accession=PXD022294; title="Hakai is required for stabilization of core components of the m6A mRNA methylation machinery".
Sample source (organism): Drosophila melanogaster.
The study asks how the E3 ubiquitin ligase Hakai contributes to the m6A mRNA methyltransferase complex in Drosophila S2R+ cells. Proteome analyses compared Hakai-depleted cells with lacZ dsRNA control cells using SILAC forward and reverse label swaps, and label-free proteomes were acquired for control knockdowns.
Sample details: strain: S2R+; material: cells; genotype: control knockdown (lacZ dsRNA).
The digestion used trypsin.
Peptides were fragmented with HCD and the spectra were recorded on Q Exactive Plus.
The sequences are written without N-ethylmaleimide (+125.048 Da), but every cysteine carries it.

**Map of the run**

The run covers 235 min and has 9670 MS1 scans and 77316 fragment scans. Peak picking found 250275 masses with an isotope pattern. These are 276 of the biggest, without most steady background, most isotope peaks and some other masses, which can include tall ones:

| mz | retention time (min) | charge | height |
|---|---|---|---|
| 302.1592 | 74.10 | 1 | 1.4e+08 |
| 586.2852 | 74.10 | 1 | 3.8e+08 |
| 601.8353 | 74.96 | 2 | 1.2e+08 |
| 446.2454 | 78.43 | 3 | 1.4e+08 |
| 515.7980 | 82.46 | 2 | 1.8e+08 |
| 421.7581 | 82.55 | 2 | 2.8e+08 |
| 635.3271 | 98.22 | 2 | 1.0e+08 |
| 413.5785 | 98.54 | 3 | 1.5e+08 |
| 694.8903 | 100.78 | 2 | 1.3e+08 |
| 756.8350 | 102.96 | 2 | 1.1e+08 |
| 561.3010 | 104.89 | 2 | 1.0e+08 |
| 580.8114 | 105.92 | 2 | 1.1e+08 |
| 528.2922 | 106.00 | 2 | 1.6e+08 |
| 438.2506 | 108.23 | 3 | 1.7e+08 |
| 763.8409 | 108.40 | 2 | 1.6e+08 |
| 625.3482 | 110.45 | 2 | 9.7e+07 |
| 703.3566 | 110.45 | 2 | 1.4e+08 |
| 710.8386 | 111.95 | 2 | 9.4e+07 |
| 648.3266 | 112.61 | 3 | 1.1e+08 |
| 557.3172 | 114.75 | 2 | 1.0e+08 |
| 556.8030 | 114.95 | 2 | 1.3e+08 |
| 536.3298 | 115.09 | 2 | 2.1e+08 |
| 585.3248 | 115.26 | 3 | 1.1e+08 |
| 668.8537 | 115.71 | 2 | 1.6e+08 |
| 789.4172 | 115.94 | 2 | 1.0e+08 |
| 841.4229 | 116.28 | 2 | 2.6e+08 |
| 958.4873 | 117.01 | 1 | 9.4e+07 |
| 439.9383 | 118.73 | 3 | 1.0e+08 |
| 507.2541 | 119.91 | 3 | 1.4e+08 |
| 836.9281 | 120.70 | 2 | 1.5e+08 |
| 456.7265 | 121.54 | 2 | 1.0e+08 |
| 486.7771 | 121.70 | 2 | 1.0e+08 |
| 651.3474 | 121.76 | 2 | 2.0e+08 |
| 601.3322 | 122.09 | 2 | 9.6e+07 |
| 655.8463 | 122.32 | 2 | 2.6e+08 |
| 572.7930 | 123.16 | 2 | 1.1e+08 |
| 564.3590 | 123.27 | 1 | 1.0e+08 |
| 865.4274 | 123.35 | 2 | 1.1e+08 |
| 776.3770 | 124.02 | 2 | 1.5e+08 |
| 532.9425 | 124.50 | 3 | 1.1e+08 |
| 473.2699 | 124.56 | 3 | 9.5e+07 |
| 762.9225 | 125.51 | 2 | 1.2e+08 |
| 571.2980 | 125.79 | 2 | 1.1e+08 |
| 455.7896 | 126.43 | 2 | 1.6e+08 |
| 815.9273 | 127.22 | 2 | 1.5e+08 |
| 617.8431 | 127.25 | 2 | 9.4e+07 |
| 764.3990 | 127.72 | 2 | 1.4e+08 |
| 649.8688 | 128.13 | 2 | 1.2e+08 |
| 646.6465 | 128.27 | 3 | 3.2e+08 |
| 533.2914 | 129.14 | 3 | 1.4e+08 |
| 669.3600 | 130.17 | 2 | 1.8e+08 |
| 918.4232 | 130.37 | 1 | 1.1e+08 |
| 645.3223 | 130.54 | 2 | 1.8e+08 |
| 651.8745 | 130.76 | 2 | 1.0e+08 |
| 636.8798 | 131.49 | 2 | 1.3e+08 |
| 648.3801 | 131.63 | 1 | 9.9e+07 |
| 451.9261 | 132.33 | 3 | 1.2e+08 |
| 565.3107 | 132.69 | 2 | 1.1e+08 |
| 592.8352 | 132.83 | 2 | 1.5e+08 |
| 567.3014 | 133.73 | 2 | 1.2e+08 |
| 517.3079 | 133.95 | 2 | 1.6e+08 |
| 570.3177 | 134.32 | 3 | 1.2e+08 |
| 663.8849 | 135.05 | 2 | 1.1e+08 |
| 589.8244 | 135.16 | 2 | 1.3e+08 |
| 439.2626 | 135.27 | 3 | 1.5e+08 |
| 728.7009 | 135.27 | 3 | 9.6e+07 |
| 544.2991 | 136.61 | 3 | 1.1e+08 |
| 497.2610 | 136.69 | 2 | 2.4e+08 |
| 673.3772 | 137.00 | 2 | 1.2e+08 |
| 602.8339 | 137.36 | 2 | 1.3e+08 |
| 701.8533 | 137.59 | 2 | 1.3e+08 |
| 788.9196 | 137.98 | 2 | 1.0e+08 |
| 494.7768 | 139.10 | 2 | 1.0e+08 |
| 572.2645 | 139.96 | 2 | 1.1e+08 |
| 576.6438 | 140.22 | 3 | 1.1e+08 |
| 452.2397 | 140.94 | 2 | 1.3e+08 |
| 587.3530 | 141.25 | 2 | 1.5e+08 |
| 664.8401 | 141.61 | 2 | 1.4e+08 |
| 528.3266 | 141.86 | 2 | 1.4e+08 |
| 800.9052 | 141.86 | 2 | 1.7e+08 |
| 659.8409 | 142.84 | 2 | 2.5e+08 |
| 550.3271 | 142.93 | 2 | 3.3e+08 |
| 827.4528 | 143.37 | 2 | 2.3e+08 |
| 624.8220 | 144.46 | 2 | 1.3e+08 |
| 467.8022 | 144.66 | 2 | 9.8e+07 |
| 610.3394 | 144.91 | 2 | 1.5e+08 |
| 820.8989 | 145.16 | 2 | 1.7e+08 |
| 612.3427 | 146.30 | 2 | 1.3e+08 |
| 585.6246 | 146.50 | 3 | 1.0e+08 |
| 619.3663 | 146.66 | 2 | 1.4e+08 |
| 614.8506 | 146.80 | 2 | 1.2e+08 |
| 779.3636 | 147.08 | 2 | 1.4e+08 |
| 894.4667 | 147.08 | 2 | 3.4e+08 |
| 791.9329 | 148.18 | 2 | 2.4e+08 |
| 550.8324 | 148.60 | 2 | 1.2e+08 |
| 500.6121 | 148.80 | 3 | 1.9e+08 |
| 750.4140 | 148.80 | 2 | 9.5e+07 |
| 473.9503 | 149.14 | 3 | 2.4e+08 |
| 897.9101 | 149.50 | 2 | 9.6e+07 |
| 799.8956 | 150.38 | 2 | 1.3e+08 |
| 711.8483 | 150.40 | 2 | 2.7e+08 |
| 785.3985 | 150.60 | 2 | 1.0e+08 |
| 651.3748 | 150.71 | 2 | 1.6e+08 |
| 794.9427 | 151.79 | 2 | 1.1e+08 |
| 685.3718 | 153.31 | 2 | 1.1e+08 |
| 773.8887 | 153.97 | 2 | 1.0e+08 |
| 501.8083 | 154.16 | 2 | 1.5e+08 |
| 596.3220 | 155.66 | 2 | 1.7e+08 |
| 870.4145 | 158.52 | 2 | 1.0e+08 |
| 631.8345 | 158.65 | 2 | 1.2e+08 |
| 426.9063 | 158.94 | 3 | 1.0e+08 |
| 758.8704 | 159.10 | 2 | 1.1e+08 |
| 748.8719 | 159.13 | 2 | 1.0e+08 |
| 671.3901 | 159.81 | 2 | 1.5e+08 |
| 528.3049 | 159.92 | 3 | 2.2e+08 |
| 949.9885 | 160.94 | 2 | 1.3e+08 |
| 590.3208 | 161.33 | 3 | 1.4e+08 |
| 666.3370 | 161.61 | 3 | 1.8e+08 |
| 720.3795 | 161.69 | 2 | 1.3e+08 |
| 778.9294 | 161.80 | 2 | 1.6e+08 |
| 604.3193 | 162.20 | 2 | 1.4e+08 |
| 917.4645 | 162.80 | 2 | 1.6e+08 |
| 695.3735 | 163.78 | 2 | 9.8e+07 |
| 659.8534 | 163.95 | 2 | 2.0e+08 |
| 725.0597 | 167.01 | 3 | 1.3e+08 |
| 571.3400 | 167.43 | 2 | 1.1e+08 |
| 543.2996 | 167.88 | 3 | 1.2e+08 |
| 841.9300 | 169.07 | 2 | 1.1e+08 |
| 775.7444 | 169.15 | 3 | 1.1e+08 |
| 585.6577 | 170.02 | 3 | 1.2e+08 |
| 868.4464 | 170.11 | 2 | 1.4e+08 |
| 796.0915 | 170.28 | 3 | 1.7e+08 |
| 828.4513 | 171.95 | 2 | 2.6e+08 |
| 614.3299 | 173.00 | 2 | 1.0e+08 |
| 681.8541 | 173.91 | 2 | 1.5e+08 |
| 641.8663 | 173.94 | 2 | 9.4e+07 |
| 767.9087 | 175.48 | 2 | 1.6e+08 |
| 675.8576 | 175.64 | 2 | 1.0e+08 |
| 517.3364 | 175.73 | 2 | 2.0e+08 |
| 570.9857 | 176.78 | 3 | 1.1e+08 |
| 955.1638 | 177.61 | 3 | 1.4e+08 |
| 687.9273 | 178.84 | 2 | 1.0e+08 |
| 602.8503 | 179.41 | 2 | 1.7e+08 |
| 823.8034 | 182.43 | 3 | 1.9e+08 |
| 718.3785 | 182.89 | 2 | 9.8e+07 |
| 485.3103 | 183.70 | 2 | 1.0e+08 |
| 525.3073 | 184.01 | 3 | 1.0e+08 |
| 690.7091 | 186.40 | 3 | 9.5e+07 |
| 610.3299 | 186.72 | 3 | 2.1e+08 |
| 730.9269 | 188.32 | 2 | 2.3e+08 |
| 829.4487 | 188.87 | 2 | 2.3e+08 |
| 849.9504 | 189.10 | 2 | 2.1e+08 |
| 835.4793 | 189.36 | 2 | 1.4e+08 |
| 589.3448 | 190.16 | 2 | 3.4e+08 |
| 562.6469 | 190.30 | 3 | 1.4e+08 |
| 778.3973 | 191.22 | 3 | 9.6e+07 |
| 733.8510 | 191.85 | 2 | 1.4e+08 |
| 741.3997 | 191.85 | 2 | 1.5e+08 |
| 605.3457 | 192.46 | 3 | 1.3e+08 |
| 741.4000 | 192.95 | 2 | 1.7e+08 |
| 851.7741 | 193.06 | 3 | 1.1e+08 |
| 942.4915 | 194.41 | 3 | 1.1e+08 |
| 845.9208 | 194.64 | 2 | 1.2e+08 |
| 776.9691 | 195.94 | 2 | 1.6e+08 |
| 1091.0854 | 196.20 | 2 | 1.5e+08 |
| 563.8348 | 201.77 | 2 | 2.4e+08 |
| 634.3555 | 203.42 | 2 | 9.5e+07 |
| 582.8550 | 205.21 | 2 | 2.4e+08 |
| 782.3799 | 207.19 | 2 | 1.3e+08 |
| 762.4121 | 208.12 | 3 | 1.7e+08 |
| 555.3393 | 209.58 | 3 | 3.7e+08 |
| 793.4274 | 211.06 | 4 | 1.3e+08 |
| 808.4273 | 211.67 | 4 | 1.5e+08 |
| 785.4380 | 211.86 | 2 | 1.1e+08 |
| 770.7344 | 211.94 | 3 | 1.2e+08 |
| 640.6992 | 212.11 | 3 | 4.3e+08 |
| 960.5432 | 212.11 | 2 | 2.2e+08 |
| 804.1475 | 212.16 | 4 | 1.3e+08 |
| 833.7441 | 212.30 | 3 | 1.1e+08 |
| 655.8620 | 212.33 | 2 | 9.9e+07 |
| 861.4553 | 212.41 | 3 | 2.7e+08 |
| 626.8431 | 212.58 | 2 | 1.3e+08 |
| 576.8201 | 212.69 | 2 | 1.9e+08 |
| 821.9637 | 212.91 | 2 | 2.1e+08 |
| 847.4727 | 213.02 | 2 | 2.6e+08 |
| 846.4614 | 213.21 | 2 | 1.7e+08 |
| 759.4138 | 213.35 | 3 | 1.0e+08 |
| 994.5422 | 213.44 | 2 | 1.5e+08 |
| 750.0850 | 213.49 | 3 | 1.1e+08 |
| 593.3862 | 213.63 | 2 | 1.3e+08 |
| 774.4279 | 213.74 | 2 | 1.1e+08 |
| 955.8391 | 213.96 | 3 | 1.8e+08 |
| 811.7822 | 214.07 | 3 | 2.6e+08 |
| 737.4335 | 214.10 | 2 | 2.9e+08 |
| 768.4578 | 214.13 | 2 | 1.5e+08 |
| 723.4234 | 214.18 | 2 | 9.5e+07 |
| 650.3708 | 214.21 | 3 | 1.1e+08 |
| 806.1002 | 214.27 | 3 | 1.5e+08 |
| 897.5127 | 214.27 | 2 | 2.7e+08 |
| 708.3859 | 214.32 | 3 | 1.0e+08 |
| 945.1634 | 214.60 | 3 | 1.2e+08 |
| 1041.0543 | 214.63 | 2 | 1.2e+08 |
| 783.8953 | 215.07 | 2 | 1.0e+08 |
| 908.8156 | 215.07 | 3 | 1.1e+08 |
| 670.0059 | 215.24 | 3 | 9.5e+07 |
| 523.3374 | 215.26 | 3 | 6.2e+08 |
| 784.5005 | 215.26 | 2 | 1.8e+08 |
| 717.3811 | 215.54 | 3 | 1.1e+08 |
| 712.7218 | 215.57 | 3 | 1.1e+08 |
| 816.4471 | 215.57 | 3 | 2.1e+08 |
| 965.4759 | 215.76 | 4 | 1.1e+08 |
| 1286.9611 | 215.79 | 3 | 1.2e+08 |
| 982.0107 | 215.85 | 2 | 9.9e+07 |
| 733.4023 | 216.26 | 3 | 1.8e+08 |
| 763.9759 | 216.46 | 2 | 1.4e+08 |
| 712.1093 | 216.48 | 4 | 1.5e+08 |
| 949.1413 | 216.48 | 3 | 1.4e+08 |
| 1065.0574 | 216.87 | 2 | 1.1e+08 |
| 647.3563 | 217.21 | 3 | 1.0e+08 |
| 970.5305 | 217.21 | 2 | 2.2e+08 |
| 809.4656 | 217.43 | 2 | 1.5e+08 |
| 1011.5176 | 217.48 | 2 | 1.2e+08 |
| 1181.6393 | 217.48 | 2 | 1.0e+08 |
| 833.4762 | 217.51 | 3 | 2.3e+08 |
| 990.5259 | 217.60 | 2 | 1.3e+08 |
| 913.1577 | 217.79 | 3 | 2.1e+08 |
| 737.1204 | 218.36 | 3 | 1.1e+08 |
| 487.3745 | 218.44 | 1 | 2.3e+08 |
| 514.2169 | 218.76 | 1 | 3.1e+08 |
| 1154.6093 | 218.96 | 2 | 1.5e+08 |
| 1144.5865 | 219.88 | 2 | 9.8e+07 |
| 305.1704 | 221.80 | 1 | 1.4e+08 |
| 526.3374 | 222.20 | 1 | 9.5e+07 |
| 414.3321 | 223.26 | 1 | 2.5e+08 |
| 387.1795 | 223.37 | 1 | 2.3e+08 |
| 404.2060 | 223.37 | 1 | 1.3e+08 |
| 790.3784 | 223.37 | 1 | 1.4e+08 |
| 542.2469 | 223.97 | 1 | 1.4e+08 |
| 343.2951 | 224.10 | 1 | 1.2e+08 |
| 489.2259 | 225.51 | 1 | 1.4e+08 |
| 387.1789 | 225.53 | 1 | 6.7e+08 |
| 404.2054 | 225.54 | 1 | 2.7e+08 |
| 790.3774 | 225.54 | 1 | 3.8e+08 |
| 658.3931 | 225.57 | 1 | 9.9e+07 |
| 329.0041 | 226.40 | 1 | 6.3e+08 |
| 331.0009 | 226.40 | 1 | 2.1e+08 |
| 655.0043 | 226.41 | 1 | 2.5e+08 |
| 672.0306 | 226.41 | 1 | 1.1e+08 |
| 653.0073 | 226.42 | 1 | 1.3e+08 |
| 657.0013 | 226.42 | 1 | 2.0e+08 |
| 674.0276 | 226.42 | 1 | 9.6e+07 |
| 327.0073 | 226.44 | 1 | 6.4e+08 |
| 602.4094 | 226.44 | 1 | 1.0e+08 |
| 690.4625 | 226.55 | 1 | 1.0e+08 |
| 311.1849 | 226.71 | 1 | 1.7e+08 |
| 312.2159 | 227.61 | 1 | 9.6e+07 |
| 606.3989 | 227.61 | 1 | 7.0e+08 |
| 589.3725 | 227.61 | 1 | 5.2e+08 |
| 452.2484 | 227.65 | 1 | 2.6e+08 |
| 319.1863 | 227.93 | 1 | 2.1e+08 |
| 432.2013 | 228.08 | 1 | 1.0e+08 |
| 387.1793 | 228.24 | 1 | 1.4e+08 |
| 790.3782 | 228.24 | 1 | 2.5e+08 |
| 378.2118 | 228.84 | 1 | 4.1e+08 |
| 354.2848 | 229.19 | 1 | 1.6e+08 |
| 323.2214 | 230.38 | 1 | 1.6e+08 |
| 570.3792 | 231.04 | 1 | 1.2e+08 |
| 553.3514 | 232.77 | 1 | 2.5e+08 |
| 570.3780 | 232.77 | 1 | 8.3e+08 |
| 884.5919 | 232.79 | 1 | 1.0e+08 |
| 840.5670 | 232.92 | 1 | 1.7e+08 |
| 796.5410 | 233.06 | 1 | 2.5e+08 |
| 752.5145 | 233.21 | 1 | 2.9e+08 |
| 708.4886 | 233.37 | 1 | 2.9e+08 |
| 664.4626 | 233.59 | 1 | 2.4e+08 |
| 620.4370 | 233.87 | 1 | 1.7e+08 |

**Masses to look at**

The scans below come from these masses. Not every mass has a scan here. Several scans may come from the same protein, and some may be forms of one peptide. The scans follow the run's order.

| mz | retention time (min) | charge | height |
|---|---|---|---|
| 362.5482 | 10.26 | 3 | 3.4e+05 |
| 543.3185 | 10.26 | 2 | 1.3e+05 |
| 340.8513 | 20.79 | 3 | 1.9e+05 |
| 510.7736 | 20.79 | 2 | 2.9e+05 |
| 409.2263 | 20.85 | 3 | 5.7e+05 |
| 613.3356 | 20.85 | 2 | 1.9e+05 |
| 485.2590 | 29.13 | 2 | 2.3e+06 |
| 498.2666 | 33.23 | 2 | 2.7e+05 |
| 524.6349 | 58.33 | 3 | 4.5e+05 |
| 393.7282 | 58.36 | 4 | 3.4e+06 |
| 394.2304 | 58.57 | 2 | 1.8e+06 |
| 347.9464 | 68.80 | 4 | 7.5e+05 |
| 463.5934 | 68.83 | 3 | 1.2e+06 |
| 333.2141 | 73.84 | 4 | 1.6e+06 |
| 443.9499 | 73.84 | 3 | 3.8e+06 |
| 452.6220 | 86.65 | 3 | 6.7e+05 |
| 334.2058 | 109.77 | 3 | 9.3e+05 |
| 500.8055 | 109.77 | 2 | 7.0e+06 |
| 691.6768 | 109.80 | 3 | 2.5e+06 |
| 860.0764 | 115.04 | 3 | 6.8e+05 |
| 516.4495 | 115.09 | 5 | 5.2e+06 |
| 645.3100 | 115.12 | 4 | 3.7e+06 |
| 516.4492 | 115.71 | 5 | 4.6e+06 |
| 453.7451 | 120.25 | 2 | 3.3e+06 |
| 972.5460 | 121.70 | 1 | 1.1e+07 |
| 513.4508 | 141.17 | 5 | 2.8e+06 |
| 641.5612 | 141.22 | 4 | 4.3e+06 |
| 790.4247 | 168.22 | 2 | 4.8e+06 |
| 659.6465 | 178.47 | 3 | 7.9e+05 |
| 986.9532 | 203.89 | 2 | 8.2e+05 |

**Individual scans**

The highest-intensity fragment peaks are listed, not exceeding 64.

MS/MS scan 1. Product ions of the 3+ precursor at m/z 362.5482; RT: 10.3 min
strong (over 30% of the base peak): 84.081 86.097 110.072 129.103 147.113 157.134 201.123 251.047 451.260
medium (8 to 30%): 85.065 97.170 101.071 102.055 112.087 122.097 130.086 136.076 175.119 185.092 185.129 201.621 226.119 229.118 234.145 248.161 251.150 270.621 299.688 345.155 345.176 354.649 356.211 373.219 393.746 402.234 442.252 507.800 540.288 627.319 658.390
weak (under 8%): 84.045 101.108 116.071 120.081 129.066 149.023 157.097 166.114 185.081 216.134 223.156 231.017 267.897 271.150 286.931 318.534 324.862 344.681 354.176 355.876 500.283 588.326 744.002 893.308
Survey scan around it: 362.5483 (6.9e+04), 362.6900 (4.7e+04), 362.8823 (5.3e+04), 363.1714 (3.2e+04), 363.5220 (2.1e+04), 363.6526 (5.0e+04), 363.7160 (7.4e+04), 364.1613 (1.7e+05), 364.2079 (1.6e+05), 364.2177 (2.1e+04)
Putative peptide: ALDKQKPASK
Chance of being right: 99%
From: Protein mini spindles (msps, Q9VEZ3)
Peak identities: y1-H2O 129.103; Imm-L/I 86.097; Imm-K-NH3 84.081; a2 157.134; y8++ 451.260; y1 147.113; y4 402.234; y1-NH3 130.086; y9++ 507.800; y7++ 393.746; Imm-Q 101.071; y4++ 201.621; y2 234.145; y8-H2O++ 442.252; b2 185.129; y6 658.390; Imm-Q-NH3 84.045; y2-H2O 216.134; Imm-K 101.108; int DKQK 500.283

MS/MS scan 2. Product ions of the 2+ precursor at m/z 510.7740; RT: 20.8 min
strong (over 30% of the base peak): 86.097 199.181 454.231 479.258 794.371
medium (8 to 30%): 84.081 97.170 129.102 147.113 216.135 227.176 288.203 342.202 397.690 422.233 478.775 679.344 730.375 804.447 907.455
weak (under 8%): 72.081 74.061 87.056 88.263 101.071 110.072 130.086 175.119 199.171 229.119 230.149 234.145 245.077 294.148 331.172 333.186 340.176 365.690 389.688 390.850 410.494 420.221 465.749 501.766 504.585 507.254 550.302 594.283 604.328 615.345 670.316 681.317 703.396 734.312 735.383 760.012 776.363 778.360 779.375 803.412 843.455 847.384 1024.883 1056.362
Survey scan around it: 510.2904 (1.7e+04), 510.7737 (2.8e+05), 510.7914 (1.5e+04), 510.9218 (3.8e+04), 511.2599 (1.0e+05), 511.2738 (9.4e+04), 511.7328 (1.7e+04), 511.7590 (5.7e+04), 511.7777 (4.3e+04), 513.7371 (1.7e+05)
Putative peptide: LLDEQKM[Oxidation]K
Chance of being right: 90%
From: Protein mini spindles (msps, Q9VEZ3)
Peak identities: Imm-L/I 86.097; a2 199.181; y6 794.371; y7++ 454.231; y1-H2O 129.102; b2 227.176; parent-CH4SO++ 478.775; y6++ 397.690; y6-CH4SO 730.375; Imm-K-NH3 84.081; y5 679.344; b3 342.202; y7 907.455; y1 147.113; y7-CH4SO++ 422.233; y2 294.148; y4 550.302; Imm-Q 101.071; y7-CH4SO 843.455; y6-H2O 776.363; parent-H2O++ 501.766; y5-CH4SO 615.345; y6-CH4SO++ 365.690; int LD 229.119; y5++ 340.176; y1-NH3 130.086; y5-H2O++ 331.172; y2-CH4SO 230.149; int DE 245.077

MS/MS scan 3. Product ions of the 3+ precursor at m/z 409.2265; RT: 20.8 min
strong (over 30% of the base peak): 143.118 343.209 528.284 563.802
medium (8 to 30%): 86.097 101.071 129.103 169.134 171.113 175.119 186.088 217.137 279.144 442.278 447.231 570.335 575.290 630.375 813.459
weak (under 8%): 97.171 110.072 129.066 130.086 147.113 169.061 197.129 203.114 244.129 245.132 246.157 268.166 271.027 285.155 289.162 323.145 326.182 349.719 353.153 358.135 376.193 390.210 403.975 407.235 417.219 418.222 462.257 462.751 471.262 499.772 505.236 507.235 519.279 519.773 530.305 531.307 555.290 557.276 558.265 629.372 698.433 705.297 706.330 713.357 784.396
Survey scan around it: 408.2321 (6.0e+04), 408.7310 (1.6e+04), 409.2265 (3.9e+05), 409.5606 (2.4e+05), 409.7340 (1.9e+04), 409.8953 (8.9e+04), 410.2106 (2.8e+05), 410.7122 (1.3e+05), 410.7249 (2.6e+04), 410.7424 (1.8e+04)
Putative peptide: VAGGQDKQVPAR
Chance of being right: 99%
From: Protein mini spindles (msps, Q9VEZ3)
Peak identities: y11++ 563.802; y10++ 528.284; a2 143.118; y3 343.209; b2 171.113; int GQ 186.088; Imm-Q 101.071; int VP-CO 169.134; y1 175.119; y5 570.335; y4 442.278; y7 813.459; y6 698.433; y9++ 499.772; y10-NH3++ 519.773; b8 784.396; y11-NH3++ 555.290; int GGQD 358.135; y3-NH3 326.182; int VPA 268.166; int AG 129.066; y10-H2O++ 519.279; y8++ 471.262; y8-NH3++ 462.751; int VP 197.129; b4 285.155; int DK 244.129; y6++ 349.719; y7++ 407.235; y2 246.157; y8-H2O++ 462.257

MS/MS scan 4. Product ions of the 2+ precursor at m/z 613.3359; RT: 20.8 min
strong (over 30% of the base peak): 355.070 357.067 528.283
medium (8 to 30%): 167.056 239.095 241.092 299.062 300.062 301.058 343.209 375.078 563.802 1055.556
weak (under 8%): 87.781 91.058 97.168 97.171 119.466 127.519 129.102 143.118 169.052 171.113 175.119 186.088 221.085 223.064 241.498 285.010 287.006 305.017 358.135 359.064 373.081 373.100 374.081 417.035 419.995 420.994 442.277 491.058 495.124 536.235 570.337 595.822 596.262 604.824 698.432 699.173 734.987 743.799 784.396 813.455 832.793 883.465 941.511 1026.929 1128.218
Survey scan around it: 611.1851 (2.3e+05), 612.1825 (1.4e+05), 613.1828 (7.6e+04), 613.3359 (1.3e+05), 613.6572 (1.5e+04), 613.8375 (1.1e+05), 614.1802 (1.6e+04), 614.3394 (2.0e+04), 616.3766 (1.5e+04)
The same neutral mass as scan 3, at another charge and at about the same time. Shared peaks include scan 3's y1, y3, y4, y5, y6, y7, y10++ and y11++.
Putative peptide: VAGGQDKQVPAR
Chance of being right: 99%
From: Protein mini spindles (msps, Q9VEZ3)
Peak identities: y10++ 528.283; y11++ 563.802; y3 343.209; y10 1055.556; y1 175.119; y6 698.432; b2 171.113; y7 813.455; y5 570.337; b9 883.465; parent-NH3++ 604.824; int GGQD 358.135; a2 143.118; y4 442.277; b8 784.396; y8 941.511; int AGG 186.088

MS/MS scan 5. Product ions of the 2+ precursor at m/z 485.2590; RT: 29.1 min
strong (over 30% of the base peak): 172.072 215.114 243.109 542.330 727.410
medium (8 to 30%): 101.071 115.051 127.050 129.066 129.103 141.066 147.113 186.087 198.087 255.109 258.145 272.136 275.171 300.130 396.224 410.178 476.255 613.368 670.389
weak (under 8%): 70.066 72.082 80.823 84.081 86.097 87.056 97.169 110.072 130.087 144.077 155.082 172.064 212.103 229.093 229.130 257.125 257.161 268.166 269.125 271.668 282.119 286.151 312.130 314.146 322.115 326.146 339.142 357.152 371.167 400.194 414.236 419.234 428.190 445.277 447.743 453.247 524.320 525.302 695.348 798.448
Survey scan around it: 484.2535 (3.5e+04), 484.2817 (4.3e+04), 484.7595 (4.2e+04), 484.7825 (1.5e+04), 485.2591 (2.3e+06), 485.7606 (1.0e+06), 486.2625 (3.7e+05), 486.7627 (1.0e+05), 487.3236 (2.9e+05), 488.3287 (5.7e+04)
Putative peptide: GGGAGGAPGIQK
Chance of being right: 99%
From: Protein mini spindles (msps, Q9VEZ3)
Peak identities: y8 727.410; y5 542.330; b3 172.072; a4 215.114; b4 243.109; y7 670.389; b7-H2O 410.178; y2 275.171; int GA 129.066; y1 147.113; parent-H2O++ 476.255; Imm-Q 101.071; a5 272.136; y6 613.368; y2-NH3 258.145; b5 300.130; int GGA 186.087; b2 115.051; int PGIQ 396.224; y1-H2O 129.103; y9 798.448; y2-H2O 257.161; b6-H2O 339.142; a7 400.194; b6 357.152; b7 428.190; a2 87.056; y1-NH3 130.087; Imm-K-NH3 84.081; Imm-L/I 86.097; int AGGA 257.125; Imm-P 70.066; y4 445.277; int PGI 268.166; int PG 155.082; b10 695.348; a3 144.077; y5-NH3 525.302; b5-H2O 282.119

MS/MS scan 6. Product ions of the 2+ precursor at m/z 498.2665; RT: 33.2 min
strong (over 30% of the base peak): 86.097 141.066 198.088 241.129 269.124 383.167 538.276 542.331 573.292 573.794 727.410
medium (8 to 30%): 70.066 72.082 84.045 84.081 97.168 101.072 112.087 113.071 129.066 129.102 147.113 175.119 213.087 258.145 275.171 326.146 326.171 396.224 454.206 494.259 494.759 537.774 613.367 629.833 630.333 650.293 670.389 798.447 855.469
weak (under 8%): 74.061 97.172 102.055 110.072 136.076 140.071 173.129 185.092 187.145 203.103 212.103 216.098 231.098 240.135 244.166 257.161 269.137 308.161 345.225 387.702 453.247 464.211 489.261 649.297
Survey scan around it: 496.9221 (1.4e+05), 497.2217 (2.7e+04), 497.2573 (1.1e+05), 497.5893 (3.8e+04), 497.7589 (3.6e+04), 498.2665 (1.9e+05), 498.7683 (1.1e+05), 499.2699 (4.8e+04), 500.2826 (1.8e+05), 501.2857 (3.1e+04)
Against scan 5, the neutral mass is about 26.01 Da heavier. Recurring here: scan 5's y1, y2, y5, y6, y7, y8 and y9. Moved by the same mass: scan 5's b2 to 141.066, b3 to 198.088, b4 to 269.124, b5 to 326.146, b6 to 383.167.
Putative peptide: [Delta:H(2)C(2)]-GGGAGGAPGIQK
Chance of being right: 90%
From: Protein mini spindles (msps, Q9VEZ3)
Peak identities: b3 198.088; y8 727.410; Imm-L/I 86.097; y5 542.331; b2 141.066; b4 269.124; a4 241.129; b6 383.167; y1-H2O 129.102; a2 113.071; b5 326.146; y7 670.389; y1 147.113; Imm-K-NH3 84.081; y2 275.171; y2-NH3 258.145; y10 855.469; Imm-Q 101.072; b7 454.206; int GA 129.066; int PGIQ 396.224; y6 613.367; b1 84.045; Imm-P 70.066; y9 798.447; parent-H2O++ 489.261; y2-H2O 257.161

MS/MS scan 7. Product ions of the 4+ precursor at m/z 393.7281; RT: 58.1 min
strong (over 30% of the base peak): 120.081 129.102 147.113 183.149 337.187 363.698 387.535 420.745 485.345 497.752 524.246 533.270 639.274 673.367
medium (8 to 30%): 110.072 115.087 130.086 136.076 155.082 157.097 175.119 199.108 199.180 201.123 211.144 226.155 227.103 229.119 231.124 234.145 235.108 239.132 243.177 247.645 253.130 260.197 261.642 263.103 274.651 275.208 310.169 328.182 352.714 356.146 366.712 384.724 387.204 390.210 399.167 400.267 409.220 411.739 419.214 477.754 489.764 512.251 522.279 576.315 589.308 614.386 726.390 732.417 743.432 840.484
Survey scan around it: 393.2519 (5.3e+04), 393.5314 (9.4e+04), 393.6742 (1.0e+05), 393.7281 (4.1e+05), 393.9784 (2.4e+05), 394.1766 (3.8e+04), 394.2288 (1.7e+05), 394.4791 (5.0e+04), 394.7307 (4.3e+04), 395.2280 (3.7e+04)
Putative peptide: GKHQAPIPEEPKLK
Chance of being right: 99%
From: Protein mini spindles (msps, Q9VEZ3)
Peak identities: y1-H2O 129.102; y7++ 420.745; y1 147.113; y4 485.345; y7 840.484; b7++ 366.712; Imm-H 110.072; y1-NH3 130.086; y4++ 243.177; b6++ 310.169; y5 614.386; b5-NH3++ 253.130; b5++ 261.642; int PEE 356.146; y7-H2O++ 411.739; b5 522.279; y2 260.197; y6 743.432; b7 732.417

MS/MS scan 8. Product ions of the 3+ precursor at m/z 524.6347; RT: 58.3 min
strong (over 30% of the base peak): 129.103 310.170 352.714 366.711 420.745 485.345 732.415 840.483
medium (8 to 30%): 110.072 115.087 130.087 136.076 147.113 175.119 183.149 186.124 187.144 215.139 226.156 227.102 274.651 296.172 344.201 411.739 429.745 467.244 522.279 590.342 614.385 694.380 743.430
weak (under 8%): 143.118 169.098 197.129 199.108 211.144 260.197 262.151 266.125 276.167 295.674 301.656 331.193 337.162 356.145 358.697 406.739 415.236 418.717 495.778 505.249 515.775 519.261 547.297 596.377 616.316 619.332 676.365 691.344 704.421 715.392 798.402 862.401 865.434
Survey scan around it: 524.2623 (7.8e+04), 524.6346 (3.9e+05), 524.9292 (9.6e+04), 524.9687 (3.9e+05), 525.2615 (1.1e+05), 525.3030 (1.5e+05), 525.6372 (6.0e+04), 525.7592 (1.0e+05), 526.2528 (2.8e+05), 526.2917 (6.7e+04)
The same neutral mass as scan 7, in a different charge state and at about the same time. Shared peaks include that scan's b7++, y1, y2, y4, y5, y6, y7 and y7++.
Putative peptide: GKHQAPIPEEPKLK
Chance of being right: 99%
From: Protein mini spindles (msps, Q9VEZ3)
Peak identities: y7 840.483; y7++ 420.745; b7++ 366.711; y1-H2O 129.103; b6++ 310.170; b7 732.415; y4 485.345; b5 522.279; int PI-CO 183.149; y1 147.113; y6 743.430; y5 614.385; y1-NH3 130.087; Imm-H 110.072; y7-H2O++ 411.739; int PE 227.102; int PK 226.156; b2 186.124; int PEEPKL 694.380; b5-NH3 505.249; int PI 211.144; b6-NH3++ 301.656; int PE-CO 199.108; b6 619.332; int PEE 356.145; b8++ 415.236; int HQ 266.125; y5-H2O 596.377; int HQA 337.162; b2-NH3 169.098; y2 260.197; b7-NH3 715.392; a7 704.421

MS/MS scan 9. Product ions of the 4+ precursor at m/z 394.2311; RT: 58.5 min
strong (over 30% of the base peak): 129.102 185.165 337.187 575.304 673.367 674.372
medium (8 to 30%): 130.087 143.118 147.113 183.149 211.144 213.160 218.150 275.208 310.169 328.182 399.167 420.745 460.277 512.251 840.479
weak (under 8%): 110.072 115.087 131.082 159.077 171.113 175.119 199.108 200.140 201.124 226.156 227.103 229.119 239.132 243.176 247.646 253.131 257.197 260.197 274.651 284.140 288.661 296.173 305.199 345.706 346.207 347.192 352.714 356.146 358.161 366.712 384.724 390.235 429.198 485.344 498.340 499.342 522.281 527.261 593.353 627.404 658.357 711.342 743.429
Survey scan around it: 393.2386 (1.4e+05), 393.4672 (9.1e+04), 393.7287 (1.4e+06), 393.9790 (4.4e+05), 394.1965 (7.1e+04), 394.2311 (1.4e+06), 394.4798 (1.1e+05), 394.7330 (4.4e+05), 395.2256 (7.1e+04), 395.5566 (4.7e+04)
Putative peptide: GKHQAPIPEEPKLK with an M+2 precursor
Chance of being right: 85%
From: Protein mini spindles (msps, Q9VEZ3)
Peak identities: y1-H2O 129.102; y7++ 420.745; y1 147.113; y1-NH3 130.087; y7 840.479; b6++ 310.169; y4 485.344; y4++ 243.176; Imm-H 110.072; b7++ 366.712; b5-NH3++ 253.131; b5 522.281; y2 260.197; y6 743.429

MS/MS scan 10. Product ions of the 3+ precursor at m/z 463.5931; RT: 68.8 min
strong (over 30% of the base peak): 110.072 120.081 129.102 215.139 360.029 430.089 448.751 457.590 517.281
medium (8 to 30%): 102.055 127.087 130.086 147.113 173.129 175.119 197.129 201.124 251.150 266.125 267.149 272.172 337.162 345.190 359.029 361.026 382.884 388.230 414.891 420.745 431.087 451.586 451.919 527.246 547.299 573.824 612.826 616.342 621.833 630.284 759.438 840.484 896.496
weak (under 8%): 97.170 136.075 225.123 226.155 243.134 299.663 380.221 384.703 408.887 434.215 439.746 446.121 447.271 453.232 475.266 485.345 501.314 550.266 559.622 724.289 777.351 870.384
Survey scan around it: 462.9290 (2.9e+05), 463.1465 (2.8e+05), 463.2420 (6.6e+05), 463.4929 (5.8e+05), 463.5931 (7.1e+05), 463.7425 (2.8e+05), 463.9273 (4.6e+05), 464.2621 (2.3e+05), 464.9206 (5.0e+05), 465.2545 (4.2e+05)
Putative peptide: HQAPIPEEPKLK with an M+2 precursor
Chance of being right: 90%
From: Protein mini spindles (msps, Q9VEZ3)
Peak identities: y1-H2O 129.102; Imm-H 110.072; y1 147.113; y1-NH3 130.086; b3 337.162; y7++ 420.745; y7 840.484; b5 547.299; Imm-E 102.055; b2 266.125; y4 485.345; b4 434.215

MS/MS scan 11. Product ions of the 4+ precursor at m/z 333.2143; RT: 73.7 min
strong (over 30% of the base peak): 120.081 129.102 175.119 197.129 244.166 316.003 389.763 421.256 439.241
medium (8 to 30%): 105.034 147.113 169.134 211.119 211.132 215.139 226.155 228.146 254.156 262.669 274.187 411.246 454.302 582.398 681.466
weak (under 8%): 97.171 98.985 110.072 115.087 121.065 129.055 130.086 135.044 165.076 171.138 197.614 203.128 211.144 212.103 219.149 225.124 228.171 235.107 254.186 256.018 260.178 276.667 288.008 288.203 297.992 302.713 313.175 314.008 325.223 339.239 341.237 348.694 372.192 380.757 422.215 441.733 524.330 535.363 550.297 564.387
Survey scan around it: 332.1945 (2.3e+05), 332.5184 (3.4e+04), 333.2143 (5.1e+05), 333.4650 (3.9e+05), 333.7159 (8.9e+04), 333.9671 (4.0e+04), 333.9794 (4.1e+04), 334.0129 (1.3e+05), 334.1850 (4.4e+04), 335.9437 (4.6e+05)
Putative peptide: ARPNLPVKPLPK
Chance of being right: 99%
From: Protein mini spindles (msps, Q9VEZ3)
Peak identities: b4 439.241; y7++ 389.763; y1-H2O 129.102; y2 244.166; y4 454.302; y5 582.398; b2-NH3 211.119; y2-H2O 226.155; y6 681.466; y1 147.113; b2 228.146; a4 411.246; y3-H2O 339.239; y1-NH3 130.086; y7+++ 260.178; b5++ 276.667; int PVKPL 535.363; y6++ 341.237; int PVK 325.223; b4-NH3 422.215

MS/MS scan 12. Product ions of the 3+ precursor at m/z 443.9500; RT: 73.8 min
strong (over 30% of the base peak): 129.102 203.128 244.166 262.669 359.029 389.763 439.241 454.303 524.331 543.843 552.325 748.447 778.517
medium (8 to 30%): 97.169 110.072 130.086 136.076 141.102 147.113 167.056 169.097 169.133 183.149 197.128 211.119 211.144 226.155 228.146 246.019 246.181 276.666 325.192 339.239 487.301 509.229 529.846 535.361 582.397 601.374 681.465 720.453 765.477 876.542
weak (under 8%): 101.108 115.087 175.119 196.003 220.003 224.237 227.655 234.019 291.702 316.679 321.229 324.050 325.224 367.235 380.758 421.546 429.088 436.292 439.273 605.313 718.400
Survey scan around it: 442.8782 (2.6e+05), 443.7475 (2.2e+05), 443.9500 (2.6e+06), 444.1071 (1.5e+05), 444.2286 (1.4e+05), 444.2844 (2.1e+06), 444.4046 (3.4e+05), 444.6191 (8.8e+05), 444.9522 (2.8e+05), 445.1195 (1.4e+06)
The same neutral mass as scan 11, in a different charge state and at about the same time. The peaks in common include that scan's b4, b5++, y1, y2, y4, y5, y6 and y7++.
Putative peptide: ARPNLPVKPLPK
Chance of being right: 99%
From: Protein mini spindles (msps, Q9VEZ3)
Peak identities: y1-H2O 129.102; b4 439.241; b5 552.325; y2 244.166; y7 778.517; b7 748.447; b10++ 543.843; y7++ 389.763; y4 454.303; a5 524.331; y5 582.397; y1 147.113; y2-H2O 226.155; y6 681.465; b9++ 487.301; y3-H2O 339.239; int PVKPL 535.361; a7 720.453; b2-NH3 211.119; int LP 211.144; y1-NH3 130.086; b8 876.542; int PV-CO 169.133; b2 228.146; b5++ 276.666; int PV 197.128; int LP-CO 183.149; y4++ 227.655; int PVK 325.224; b6-NH3++ 316.679; y4-H2O 436.292; Imm-K 101.108; y5++ 291.702

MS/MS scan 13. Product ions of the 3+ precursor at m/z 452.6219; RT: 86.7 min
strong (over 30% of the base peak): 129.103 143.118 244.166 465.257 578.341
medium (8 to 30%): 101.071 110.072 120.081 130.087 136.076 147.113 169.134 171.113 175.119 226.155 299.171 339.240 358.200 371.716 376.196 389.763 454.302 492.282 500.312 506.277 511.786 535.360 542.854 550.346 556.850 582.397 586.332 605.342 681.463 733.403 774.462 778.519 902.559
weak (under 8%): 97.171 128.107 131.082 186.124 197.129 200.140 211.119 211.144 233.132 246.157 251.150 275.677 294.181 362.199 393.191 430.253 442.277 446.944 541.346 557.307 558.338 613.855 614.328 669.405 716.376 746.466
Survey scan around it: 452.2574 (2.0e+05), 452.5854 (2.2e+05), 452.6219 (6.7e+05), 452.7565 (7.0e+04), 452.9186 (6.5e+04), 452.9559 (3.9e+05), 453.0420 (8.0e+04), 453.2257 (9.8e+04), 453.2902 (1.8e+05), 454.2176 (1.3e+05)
Putative peptide: [Delta:H(2)C(2)]-ARPNLPVKPLPK
Chance of being right: 50%
From: Protein mini spindles (msps, Q9VEZ3), if the peptide is right
Peak identities: y1-H2O 129.103; b4 465.257; b5 578.341; y2 244.166; y1 147.113; y7 778.519; b7 774.462; y7++ 389.763; y4 454.302; a5 550.346; y2-H2O 226.155; y1-NH3 130.087; b10++ 556.850; y5 582.397; int PVKPL 535.360; y3-H2O 339.240; b9++ 500.312; b8 902.559; y6 681.463; a7 746.466; parent-NH3+++ 446.944; b4++ 233.132

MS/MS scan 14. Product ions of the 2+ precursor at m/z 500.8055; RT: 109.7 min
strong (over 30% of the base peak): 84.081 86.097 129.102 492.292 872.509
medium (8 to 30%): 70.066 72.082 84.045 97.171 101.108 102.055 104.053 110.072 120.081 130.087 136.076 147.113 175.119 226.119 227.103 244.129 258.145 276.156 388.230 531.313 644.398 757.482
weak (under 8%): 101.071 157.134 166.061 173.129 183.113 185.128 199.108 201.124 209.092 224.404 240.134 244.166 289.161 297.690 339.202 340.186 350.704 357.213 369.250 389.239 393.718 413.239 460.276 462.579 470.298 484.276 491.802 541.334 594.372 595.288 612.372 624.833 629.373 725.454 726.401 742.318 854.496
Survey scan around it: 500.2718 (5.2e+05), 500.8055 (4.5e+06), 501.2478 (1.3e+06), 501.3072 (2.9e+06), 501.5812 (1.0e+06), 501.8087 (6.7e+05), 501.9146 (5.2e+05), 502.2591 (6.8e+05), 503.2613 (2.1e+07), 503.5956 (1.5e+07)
Putative peptide: KDILAALEK
Chance of being right: 99%
From: Protein mini spindles (msps, Q9VEZ3)
Peak identities: Imm-K-NH3 84.081; y1-H2O 129.102; Imm-L/I 86.097; y8 872.509; parent-NH3++ 492.292; y1 147.113; y7 757.482; y6 644.398; y1-NH3 130.087; y5 531.313; y2-H2O 258.145; b2-NH3 227.103; Imm-E 102.055; b2-H2O 226.119; a1 101.108; b2 244.129; y2 276.156; Imm-E-H2O 84.045; y4 460.276; b6 612.372; b3 357.213; b7 725.454; y3 389.239; int LA-CO 157.134; b8 854.496; int DILA 413.239; int ILAA 369.250; parent-H2O++ 491.802; b3-H2O 339.202; b5 541.334; b3-NH3 340.186; int LA 185.128; b4 470.298

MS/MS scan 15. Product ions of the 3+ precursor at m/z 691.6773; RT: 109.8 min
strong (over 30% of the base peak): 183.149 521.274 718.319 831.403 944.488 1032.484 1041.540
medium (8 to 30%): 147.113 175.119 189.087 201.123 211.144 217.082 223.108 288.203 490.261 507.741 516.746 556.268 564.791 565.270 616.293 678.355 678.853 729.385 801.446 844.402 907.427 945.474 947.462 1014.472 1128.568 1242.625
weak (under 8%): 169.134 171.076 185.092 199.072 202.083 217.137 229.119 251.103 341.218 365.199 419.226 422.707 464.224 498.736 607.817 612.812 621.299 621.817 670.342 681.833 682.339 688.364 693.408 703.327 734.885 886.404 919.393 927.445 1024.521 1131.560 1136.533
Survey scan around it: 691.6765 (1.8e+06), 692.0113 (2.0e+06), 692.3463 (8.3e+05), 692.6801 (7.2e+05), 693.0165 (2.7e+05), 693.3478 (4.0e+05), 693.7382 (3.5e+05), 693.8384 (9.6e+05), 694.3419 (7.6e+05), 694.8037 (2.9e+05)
Putative peptide: KKDEDIDTSPLLCANSAK
Chance of being right: 99%
From: Protein mini spindles (msps, Q9VEZ3)
Peak identities: y7 831.403; y9++ 521.274; y9 1041.540; y6 718.319; b9 1032.484; y8 944.488; int PL-CO 183.149; b6 729.385; int PL 211.144; b9-H2O++ 507.741; b9-H2O 1014.472; y5 490.261; b7 844.402; b9++ 516.746; b12++ M+1 678.853; b12++ 678.355; b10-H2O++ 556.268; y10 1128.568; b10++ 565.270; y10++ 564.791; b5 616.293; y1 147.113; int TS 189.087; int DT 217.082; b11 1242.625; y2-NH3 201.123; b11++ 621.817; b8-H2O++ 464.224; int DT-H2O 199.072; int DI 229.119; y4 419.226; int TS-H2O 171.076; b8-H2O 927.445; b7++ 422.707; int NS 202.083; b11-H2O++ 612.812; int SP 185.092; y9-NH3 1024.521

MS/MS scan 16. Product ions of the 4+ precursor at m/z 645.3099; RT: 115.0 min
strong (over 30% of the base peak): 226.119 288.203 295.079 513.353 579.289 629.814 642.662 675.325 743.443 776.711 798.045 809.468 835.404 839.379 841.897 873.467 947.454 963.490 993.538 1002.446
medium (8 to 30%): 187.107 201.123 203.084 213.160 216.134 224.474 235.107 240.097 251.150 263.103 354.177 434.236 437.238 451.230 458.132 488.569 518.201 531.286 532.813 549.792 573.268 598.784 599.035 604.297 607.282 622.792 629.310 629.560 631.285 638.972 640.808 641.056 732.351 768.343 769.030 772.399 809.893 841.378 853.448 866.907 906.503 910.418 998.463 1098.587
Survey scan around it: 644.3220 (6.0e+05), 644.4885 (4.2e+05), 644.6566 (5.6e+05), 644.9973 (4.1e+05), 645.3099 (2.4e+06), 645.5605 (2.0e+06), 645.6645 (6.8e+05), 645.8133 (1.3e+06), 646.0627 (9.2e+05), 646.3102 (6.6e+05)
Putative peptide: SVSKEDIHSM[Oxidation]VPHLYAHICDR
Chance of being right: 99%
From: Protein mini spindles (msps, Q9VEZ3)
Peak identities: y19+++ 798.045; y13++ 841.897; y7 1002.446; y10++ 675.325; y6 839.379; parent-CH4SO++++ M+2 629.814; y5 768.343; parent-CH4SO++++ 629.310; y4 631.285; parent-CH4SO++++ M+1 629.560; b2 187.107; y19++++ 598.784; y19++++ M+1 599.035; parent-H2O++++ 640.808; y18+++ 769.030; y14+++ 607.282; y3 518.201; b13++ 732.351; b16+++ 604.297; b13+++ 488.569; y13-CH4SO++ 809.893; parent-NH3++++ 641.056; y14++ 910.418

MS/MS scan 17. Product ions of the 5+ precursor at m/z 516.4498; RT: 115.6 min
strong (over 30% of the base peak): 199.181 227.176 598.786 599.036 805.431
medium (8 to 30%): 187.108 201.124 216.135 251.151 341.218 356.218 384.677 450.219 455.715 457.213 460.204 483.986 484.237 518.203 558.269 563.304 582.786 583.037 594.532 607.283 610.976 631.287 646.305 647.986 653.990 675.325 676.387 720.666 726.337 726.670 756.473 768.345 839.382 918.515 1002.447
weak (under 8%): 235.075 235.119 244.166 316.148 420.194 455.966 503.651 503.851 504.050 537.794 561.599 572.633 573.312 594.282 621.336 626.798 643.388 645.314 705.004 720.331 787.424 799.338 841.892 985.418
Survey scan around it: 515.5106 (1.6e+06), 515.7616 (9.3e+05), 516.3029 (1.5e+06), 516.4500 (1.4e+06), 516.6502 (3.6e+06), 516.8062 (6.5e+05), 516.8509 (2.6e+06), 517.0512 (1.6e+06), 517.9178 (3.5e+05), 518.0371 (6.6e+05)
The same neutral mass as scan 16, in a different charge state. The peaks in common include that scan's y3, y4, y5, y6, y7, y10++, y13++ and y14+++.
Putative peptide: SVSKEDIHSM[Oxidation]VPHLYAHICDR
Chance of being right: 99%
From: Protein mini spindles (msps, Q9VEZ3)
Peak identities: y3 518.203; y10++ 675.325; b6 646.305; y4 631.287; b2 187.108; y17+++ M+1 726.670; y7 1002.447; int SKED 460.204; y8++ 558.269; y14+++ 607.283; y6 839.382; y17+++ 726.337; y5 768.345; y5++ 384.677; parent-CH4SO^5 M+1 503.851; y13+++ 561.599; y9++ 626.798; parent++++ 645.314; parent-CH4SO^5 M+2 504.050; y4++ 316.148; y13++ 841.892; y7-NH3 985.418; parent-CH4SO^5 503.651; y6++ 420.194

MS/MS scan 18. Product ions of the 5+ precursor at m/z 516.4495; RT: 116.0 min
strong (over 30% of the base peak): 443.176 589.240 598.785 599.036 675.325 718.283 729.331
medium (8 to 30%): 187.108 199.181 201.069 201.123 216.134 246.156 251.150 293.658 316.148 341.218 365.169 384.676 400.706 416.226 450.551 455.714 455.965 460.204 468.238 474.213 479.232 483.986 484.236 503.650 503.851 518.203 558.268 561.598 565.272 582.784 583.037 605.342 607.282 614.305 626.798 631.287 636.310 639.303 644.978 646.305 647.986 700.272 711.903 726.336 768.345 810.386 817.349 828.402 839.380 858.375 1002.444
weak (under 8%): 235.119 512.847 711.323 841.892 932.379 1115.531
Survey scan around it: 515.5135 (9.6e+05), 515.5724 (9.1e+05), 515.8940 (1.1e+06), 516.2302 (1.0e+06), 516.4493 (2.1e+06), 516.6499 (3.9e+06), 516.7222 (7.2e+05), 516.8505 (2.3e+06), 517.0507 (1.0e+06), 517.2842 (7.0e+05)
Same neutral mass as scan 16, in a different charge state. Shared peaks include that scan's y3, y4, y5, y6, y7, y10++, y13++ and y14+++.
Putative peptide: SVSKEDIHSM[Oxidation]VPHLYAHICDR
Chance of being right: 99%
From: Protein mini spindles (msps, Q9VEZ3)
Peak identities: y10++ 675.325; y3 518.203; b2 187.108; y4 631.287; b6 646.305; y13+++ 561.598; y7 1002.444; y17+++ 726.336; y8++ 558.268; y14+++ 607.282; parent-CH4SO^5 503.650; y6 839.380; parent-CH4SO^5 M+1 503.851; int SKED 460.204; y5 768.345; y19^5 479.232; y10+++ 450.551; y9++ 626.798; y15+++ 644.978; y4++ 316.148; y5++ 384.676; y8 1115.531; parent-H2O^5 512.847; y13++ 841.892
Looks chimeric with: GWRDVDVEDCAR, charge 3, m/z 515.90; its peaks: y2 246.156; y3 474.213; y4 589.240; b5 614.305; y5 718.283; b6 729.331; y6 817.349; b7 828.402; y7 932.379

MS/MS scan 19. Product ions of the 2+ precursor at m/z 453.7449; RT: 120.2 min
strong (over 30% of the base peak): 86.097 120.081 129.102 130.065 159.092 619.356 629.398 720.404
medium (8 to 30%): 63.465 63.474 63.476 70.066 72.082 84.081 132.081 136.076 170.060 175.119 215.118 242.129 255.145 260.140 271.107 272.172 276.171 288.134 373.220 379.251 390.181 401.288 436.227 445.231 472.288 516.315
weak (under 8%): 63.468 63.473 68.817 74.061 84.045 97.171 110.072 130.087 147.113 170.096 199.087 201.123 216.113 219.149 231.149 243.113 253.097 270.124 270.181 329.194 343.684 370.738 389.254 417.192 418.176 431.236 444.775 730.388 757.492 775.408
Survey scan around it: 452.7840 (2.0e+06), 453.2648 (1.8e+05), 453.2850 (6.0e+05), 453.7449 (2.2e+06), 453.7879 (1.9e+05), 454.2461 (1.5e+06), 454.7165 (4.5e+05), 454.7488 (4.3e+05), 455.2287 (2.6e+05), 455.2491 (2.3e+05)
Putative peptide: WTFVTPR
Chance of being right: 99%
From: Protein mini spindles (msps, Q9VEZ3)
Peak identities: y5 619.356; Imm-W 159.092; Imm-F 120.081; y6 720.404; Imm-V 72.082; y4 472.288; y2 272.172; y1 175.119; y3 373.220; Imm-P 70.066; a2 260.140; parent-NH3++ 445.231; b2 288.134; y2-NH3 255.145; b2-H2O 270.124; b3-H2O 417.192; Imm-T 74.061; int VT 201.123

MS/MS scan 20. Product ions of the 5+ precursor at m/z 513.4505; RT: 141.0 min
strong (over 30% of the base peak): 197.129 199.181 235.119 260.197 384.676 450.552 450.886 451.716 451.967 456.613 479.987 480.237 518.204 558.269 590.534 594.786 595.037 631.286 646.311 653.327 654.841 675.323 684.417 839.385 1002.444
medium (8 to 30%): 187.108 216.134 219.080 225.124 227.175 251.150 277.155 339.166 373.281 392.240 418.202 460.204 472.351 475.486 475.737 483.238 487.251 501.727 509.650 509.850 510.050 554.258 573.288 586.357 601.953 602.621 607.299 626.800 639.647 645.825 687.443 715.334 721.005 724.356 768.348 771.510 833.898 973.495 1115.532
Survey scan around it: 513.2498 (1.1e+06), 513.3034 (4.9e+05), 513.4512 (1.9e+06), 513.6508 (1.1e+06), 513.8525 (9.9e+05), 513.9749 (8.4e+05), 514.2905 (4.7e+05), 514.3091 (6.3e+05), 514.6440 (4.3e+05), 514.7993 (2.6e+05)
Putative peptide: SVSKEDIHSMVPHLYAHICDR with an M+1 precursor
Chance of being right: 99%
From: Protein mini spindles (msps, Q9VEZ3)
Peak identities: y10++ 675.323; y8++ 558.269; b6 646.311; y4 631.286; y3 518.204; y7 1002.444; int VP 197.129; y6 839.385; int PH 235.119; y10+++ M+1 450.886; y5++ 384.676; y10+++ 450.552; y5 768.348; b2 187.108; int IH 251.150; y13++ 833.898; y9++ 626.800; y17+++ 721.005; int SM 219.080; int SKED 460.204; b11++ 607.299; parent-NH3^5 M+1 510.050; y7++ 501.727; int SK 216.134; y8 1115.532; parent-H2O^5 509.650; y15+++ 639.647; y14+++ 601.953; parent-NH3^5 509.850; b13+++ 483.238; int LY 277.155; y9+++ 418.202; b13++ 724.356

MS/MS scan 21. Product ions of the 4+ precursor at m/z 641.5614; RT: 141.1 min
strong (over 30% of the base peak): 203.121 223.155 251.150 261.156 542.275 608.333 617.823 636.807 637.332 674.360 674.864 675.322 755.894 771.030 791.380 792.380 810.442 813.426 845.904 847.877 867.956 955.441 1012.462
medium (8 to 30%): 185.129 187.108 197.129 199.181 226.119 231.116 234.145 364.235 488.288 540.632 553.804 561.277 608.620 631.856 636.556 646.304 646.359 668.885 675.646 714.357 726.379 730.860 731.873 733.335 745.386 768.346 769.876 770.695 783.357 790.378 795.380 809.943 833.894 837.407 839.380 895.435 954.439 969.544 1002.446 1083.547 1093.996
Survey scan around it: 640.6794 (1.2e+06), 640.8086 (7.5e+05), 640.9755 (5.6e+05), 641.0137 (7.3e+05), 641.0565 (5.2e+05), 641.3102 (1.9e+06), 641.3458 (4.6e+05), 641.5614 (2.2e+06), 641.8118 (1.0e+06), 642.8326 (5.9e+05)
Putative peptide: SVSKEDIHSMVPHLYAHICDR with an M+1 precursor
Chance of being right: 90%
From: Protein mini spindles (msps, Q9VEZ3)
Peak identities: y10++ 675.322; parent-H2O++++ 636.807; y7 1002.446; y6 839.380; y5 768.346; y13++ 833.894; b6 646.304; y12++ 790.378; b2 187.108

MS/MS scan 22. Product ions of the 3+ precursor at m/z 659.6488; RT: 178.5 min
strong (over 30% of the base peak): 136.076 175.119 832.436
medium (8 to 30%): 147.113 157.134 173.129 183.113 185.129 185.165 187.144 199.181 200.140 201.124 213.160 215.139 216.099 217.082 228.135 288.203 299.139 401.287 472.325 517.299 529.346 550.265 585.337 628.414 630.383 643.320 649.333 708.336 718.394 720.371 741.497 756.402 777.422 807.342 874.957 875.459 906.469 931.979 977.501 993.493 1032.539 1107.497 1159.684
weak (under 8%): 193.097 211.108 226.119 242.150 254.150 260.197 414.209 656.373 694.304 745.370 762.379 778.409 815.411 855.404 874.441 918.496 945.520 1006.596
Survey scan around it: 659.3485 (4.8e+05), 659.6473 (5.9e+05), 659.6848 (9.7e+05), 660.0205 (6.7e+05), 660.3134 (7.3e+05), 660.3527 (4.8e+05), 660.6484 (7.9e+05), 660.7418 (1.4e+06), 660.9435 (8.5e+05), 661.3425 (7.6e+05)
Putative peptide: [Delta:H(2)C(2)]-GGYKEFFESEM[Oxidation]IADALK
Chance of being right: 65%
From: Protein mini spindles (msps, Q9VEZ3), if the peptide is right
Peak identities: Imm-Y 136.076; y1 147.113; y5 517.299; y6 630.383; y8 906.469; b6 708.336; y7 777.422; y9 993.493; y2 260.197; b7 855.404

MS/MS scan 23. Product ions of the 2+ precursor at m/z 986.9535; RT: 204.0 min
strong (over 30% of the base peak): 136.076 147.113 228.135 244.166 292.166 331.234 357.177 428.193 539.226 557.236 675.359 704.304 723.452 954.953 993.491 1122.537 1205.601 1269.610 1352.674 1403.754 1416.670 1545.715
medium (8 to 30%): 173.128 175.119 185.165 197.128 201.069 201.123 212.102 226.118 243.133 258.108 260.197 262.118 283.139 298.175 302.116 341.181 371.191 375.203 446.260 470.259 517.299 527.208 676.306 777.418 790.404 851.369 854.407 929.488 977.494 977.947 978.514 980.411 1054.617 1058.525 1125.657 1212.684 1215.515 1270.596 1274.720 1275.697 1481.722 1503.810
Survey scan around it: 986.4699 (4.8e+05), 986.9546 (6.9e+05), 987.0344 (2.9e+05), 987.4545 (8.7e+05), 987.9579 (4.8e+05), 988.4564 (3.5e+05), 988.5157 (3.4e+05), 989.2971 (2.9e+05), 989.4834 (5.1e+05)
Putative peptide: no peptide assigned

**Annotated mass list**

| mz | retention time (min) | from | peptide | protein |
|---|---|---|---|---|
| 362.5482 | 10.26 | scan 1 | ALDKQKPASK | msps |
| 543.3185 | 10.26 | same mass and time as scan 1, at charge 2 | ALDKQKPASK | msps |
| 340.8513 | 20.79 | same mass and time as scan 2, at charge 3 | LLDEQKM[Oxidation]K | msps |
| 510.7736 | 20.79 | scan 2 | LLDEQKM[Oxidation]K | msps |
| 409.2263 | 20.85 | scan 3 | VAGGQDKQVPAR | msps |
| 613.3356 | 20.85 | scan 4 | VAGGQDKQVPAR | msps |
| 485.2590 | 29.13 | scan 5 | GGGAGGAPGIQK | msps |
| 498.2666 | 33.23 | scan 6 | [Delta:H(2)C(2)]-GGGAGGAPGIQK | msps |
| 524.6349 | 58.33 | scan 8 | GKHQAPIPEEPKLK | msps |
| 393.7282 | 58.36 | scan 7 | GKHQAPIPEEPKLK | msps |
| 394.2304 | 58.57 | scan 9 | GKHQAPIPEEPKLK with an M+2 precursor | msps |
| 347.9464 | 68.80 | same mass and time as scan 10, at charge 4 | HQAPIPEEPKLK with an M+2 precursor | msps |
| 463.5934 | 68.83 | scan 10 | HQAPIPEEPKLK with an M+2 precursor | msps |
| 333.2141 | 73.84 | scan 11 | ARPNLPVKPLPK | msps |
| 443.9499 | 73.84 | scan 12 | ARPNLPVKPLPK | msps |
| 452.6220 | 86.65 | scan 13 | [Delta:H(2)C(2)]-ARPNLPVKPLPK (only a guess) | msps, if the peptide is right |
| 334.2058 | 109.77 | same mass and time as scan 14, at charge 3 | KDILAALEK | msps |
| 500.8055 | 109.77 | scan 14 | KDILAALEK | msps |
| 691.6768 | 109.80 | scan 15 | KKDEDIDTSPLLCANSAK | msps |
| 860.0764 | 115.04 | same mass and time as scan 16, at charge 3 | SVSKEDIHSM[Oxidation]VPHLYAHICDR | msps |
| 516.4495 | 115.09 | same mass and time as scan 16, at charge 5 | SVSKEDIHSM[Oxidation]VPHLYAHICDR | msps |
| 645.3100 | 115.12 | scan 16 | SVSKEDIHSM[Oxidation]VPHLYAHICDR | msps |
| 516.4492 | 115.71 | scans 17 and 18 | SVSKEDIHSM[Oxidation]VPHLYAHICDR | msps |
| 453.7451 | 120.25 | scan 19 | WTFVTPR | msps |
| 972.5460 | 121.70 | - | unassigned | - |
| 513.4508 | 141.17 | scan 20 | SVSKEDIHSMVPHLYAHICDR with an M+1 precursor | msps |
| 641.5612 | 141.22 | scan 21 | SVSKEDIHSMVPHLYAHICDR with an M+1 precursor | msps |
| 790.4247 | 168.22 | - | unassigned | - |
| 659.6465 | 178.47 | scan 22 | [Delta:H(2)C(2)]-GGYKEFFESEM[Oxidation]IADALK (uncertain) | msps, if the peptide is right |
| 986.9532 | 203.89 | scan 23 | unassigned | - |

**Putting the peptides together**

- Scans 1, 2, 3, 4, 5, 6, 7, 8, 9, 10, 11, 12, 14, 15, 16, 17, 18, 19, 20 and 21: 11 peptides of Protein mini spindles (msps, Q9VEZ3). These scans cover residues 1013-1033, 1060-1104, 1108-1119, 1125-1154, 1158-1165 and 1169-1175 of its 2042 residues. Scans 13 and 22 may belong here too.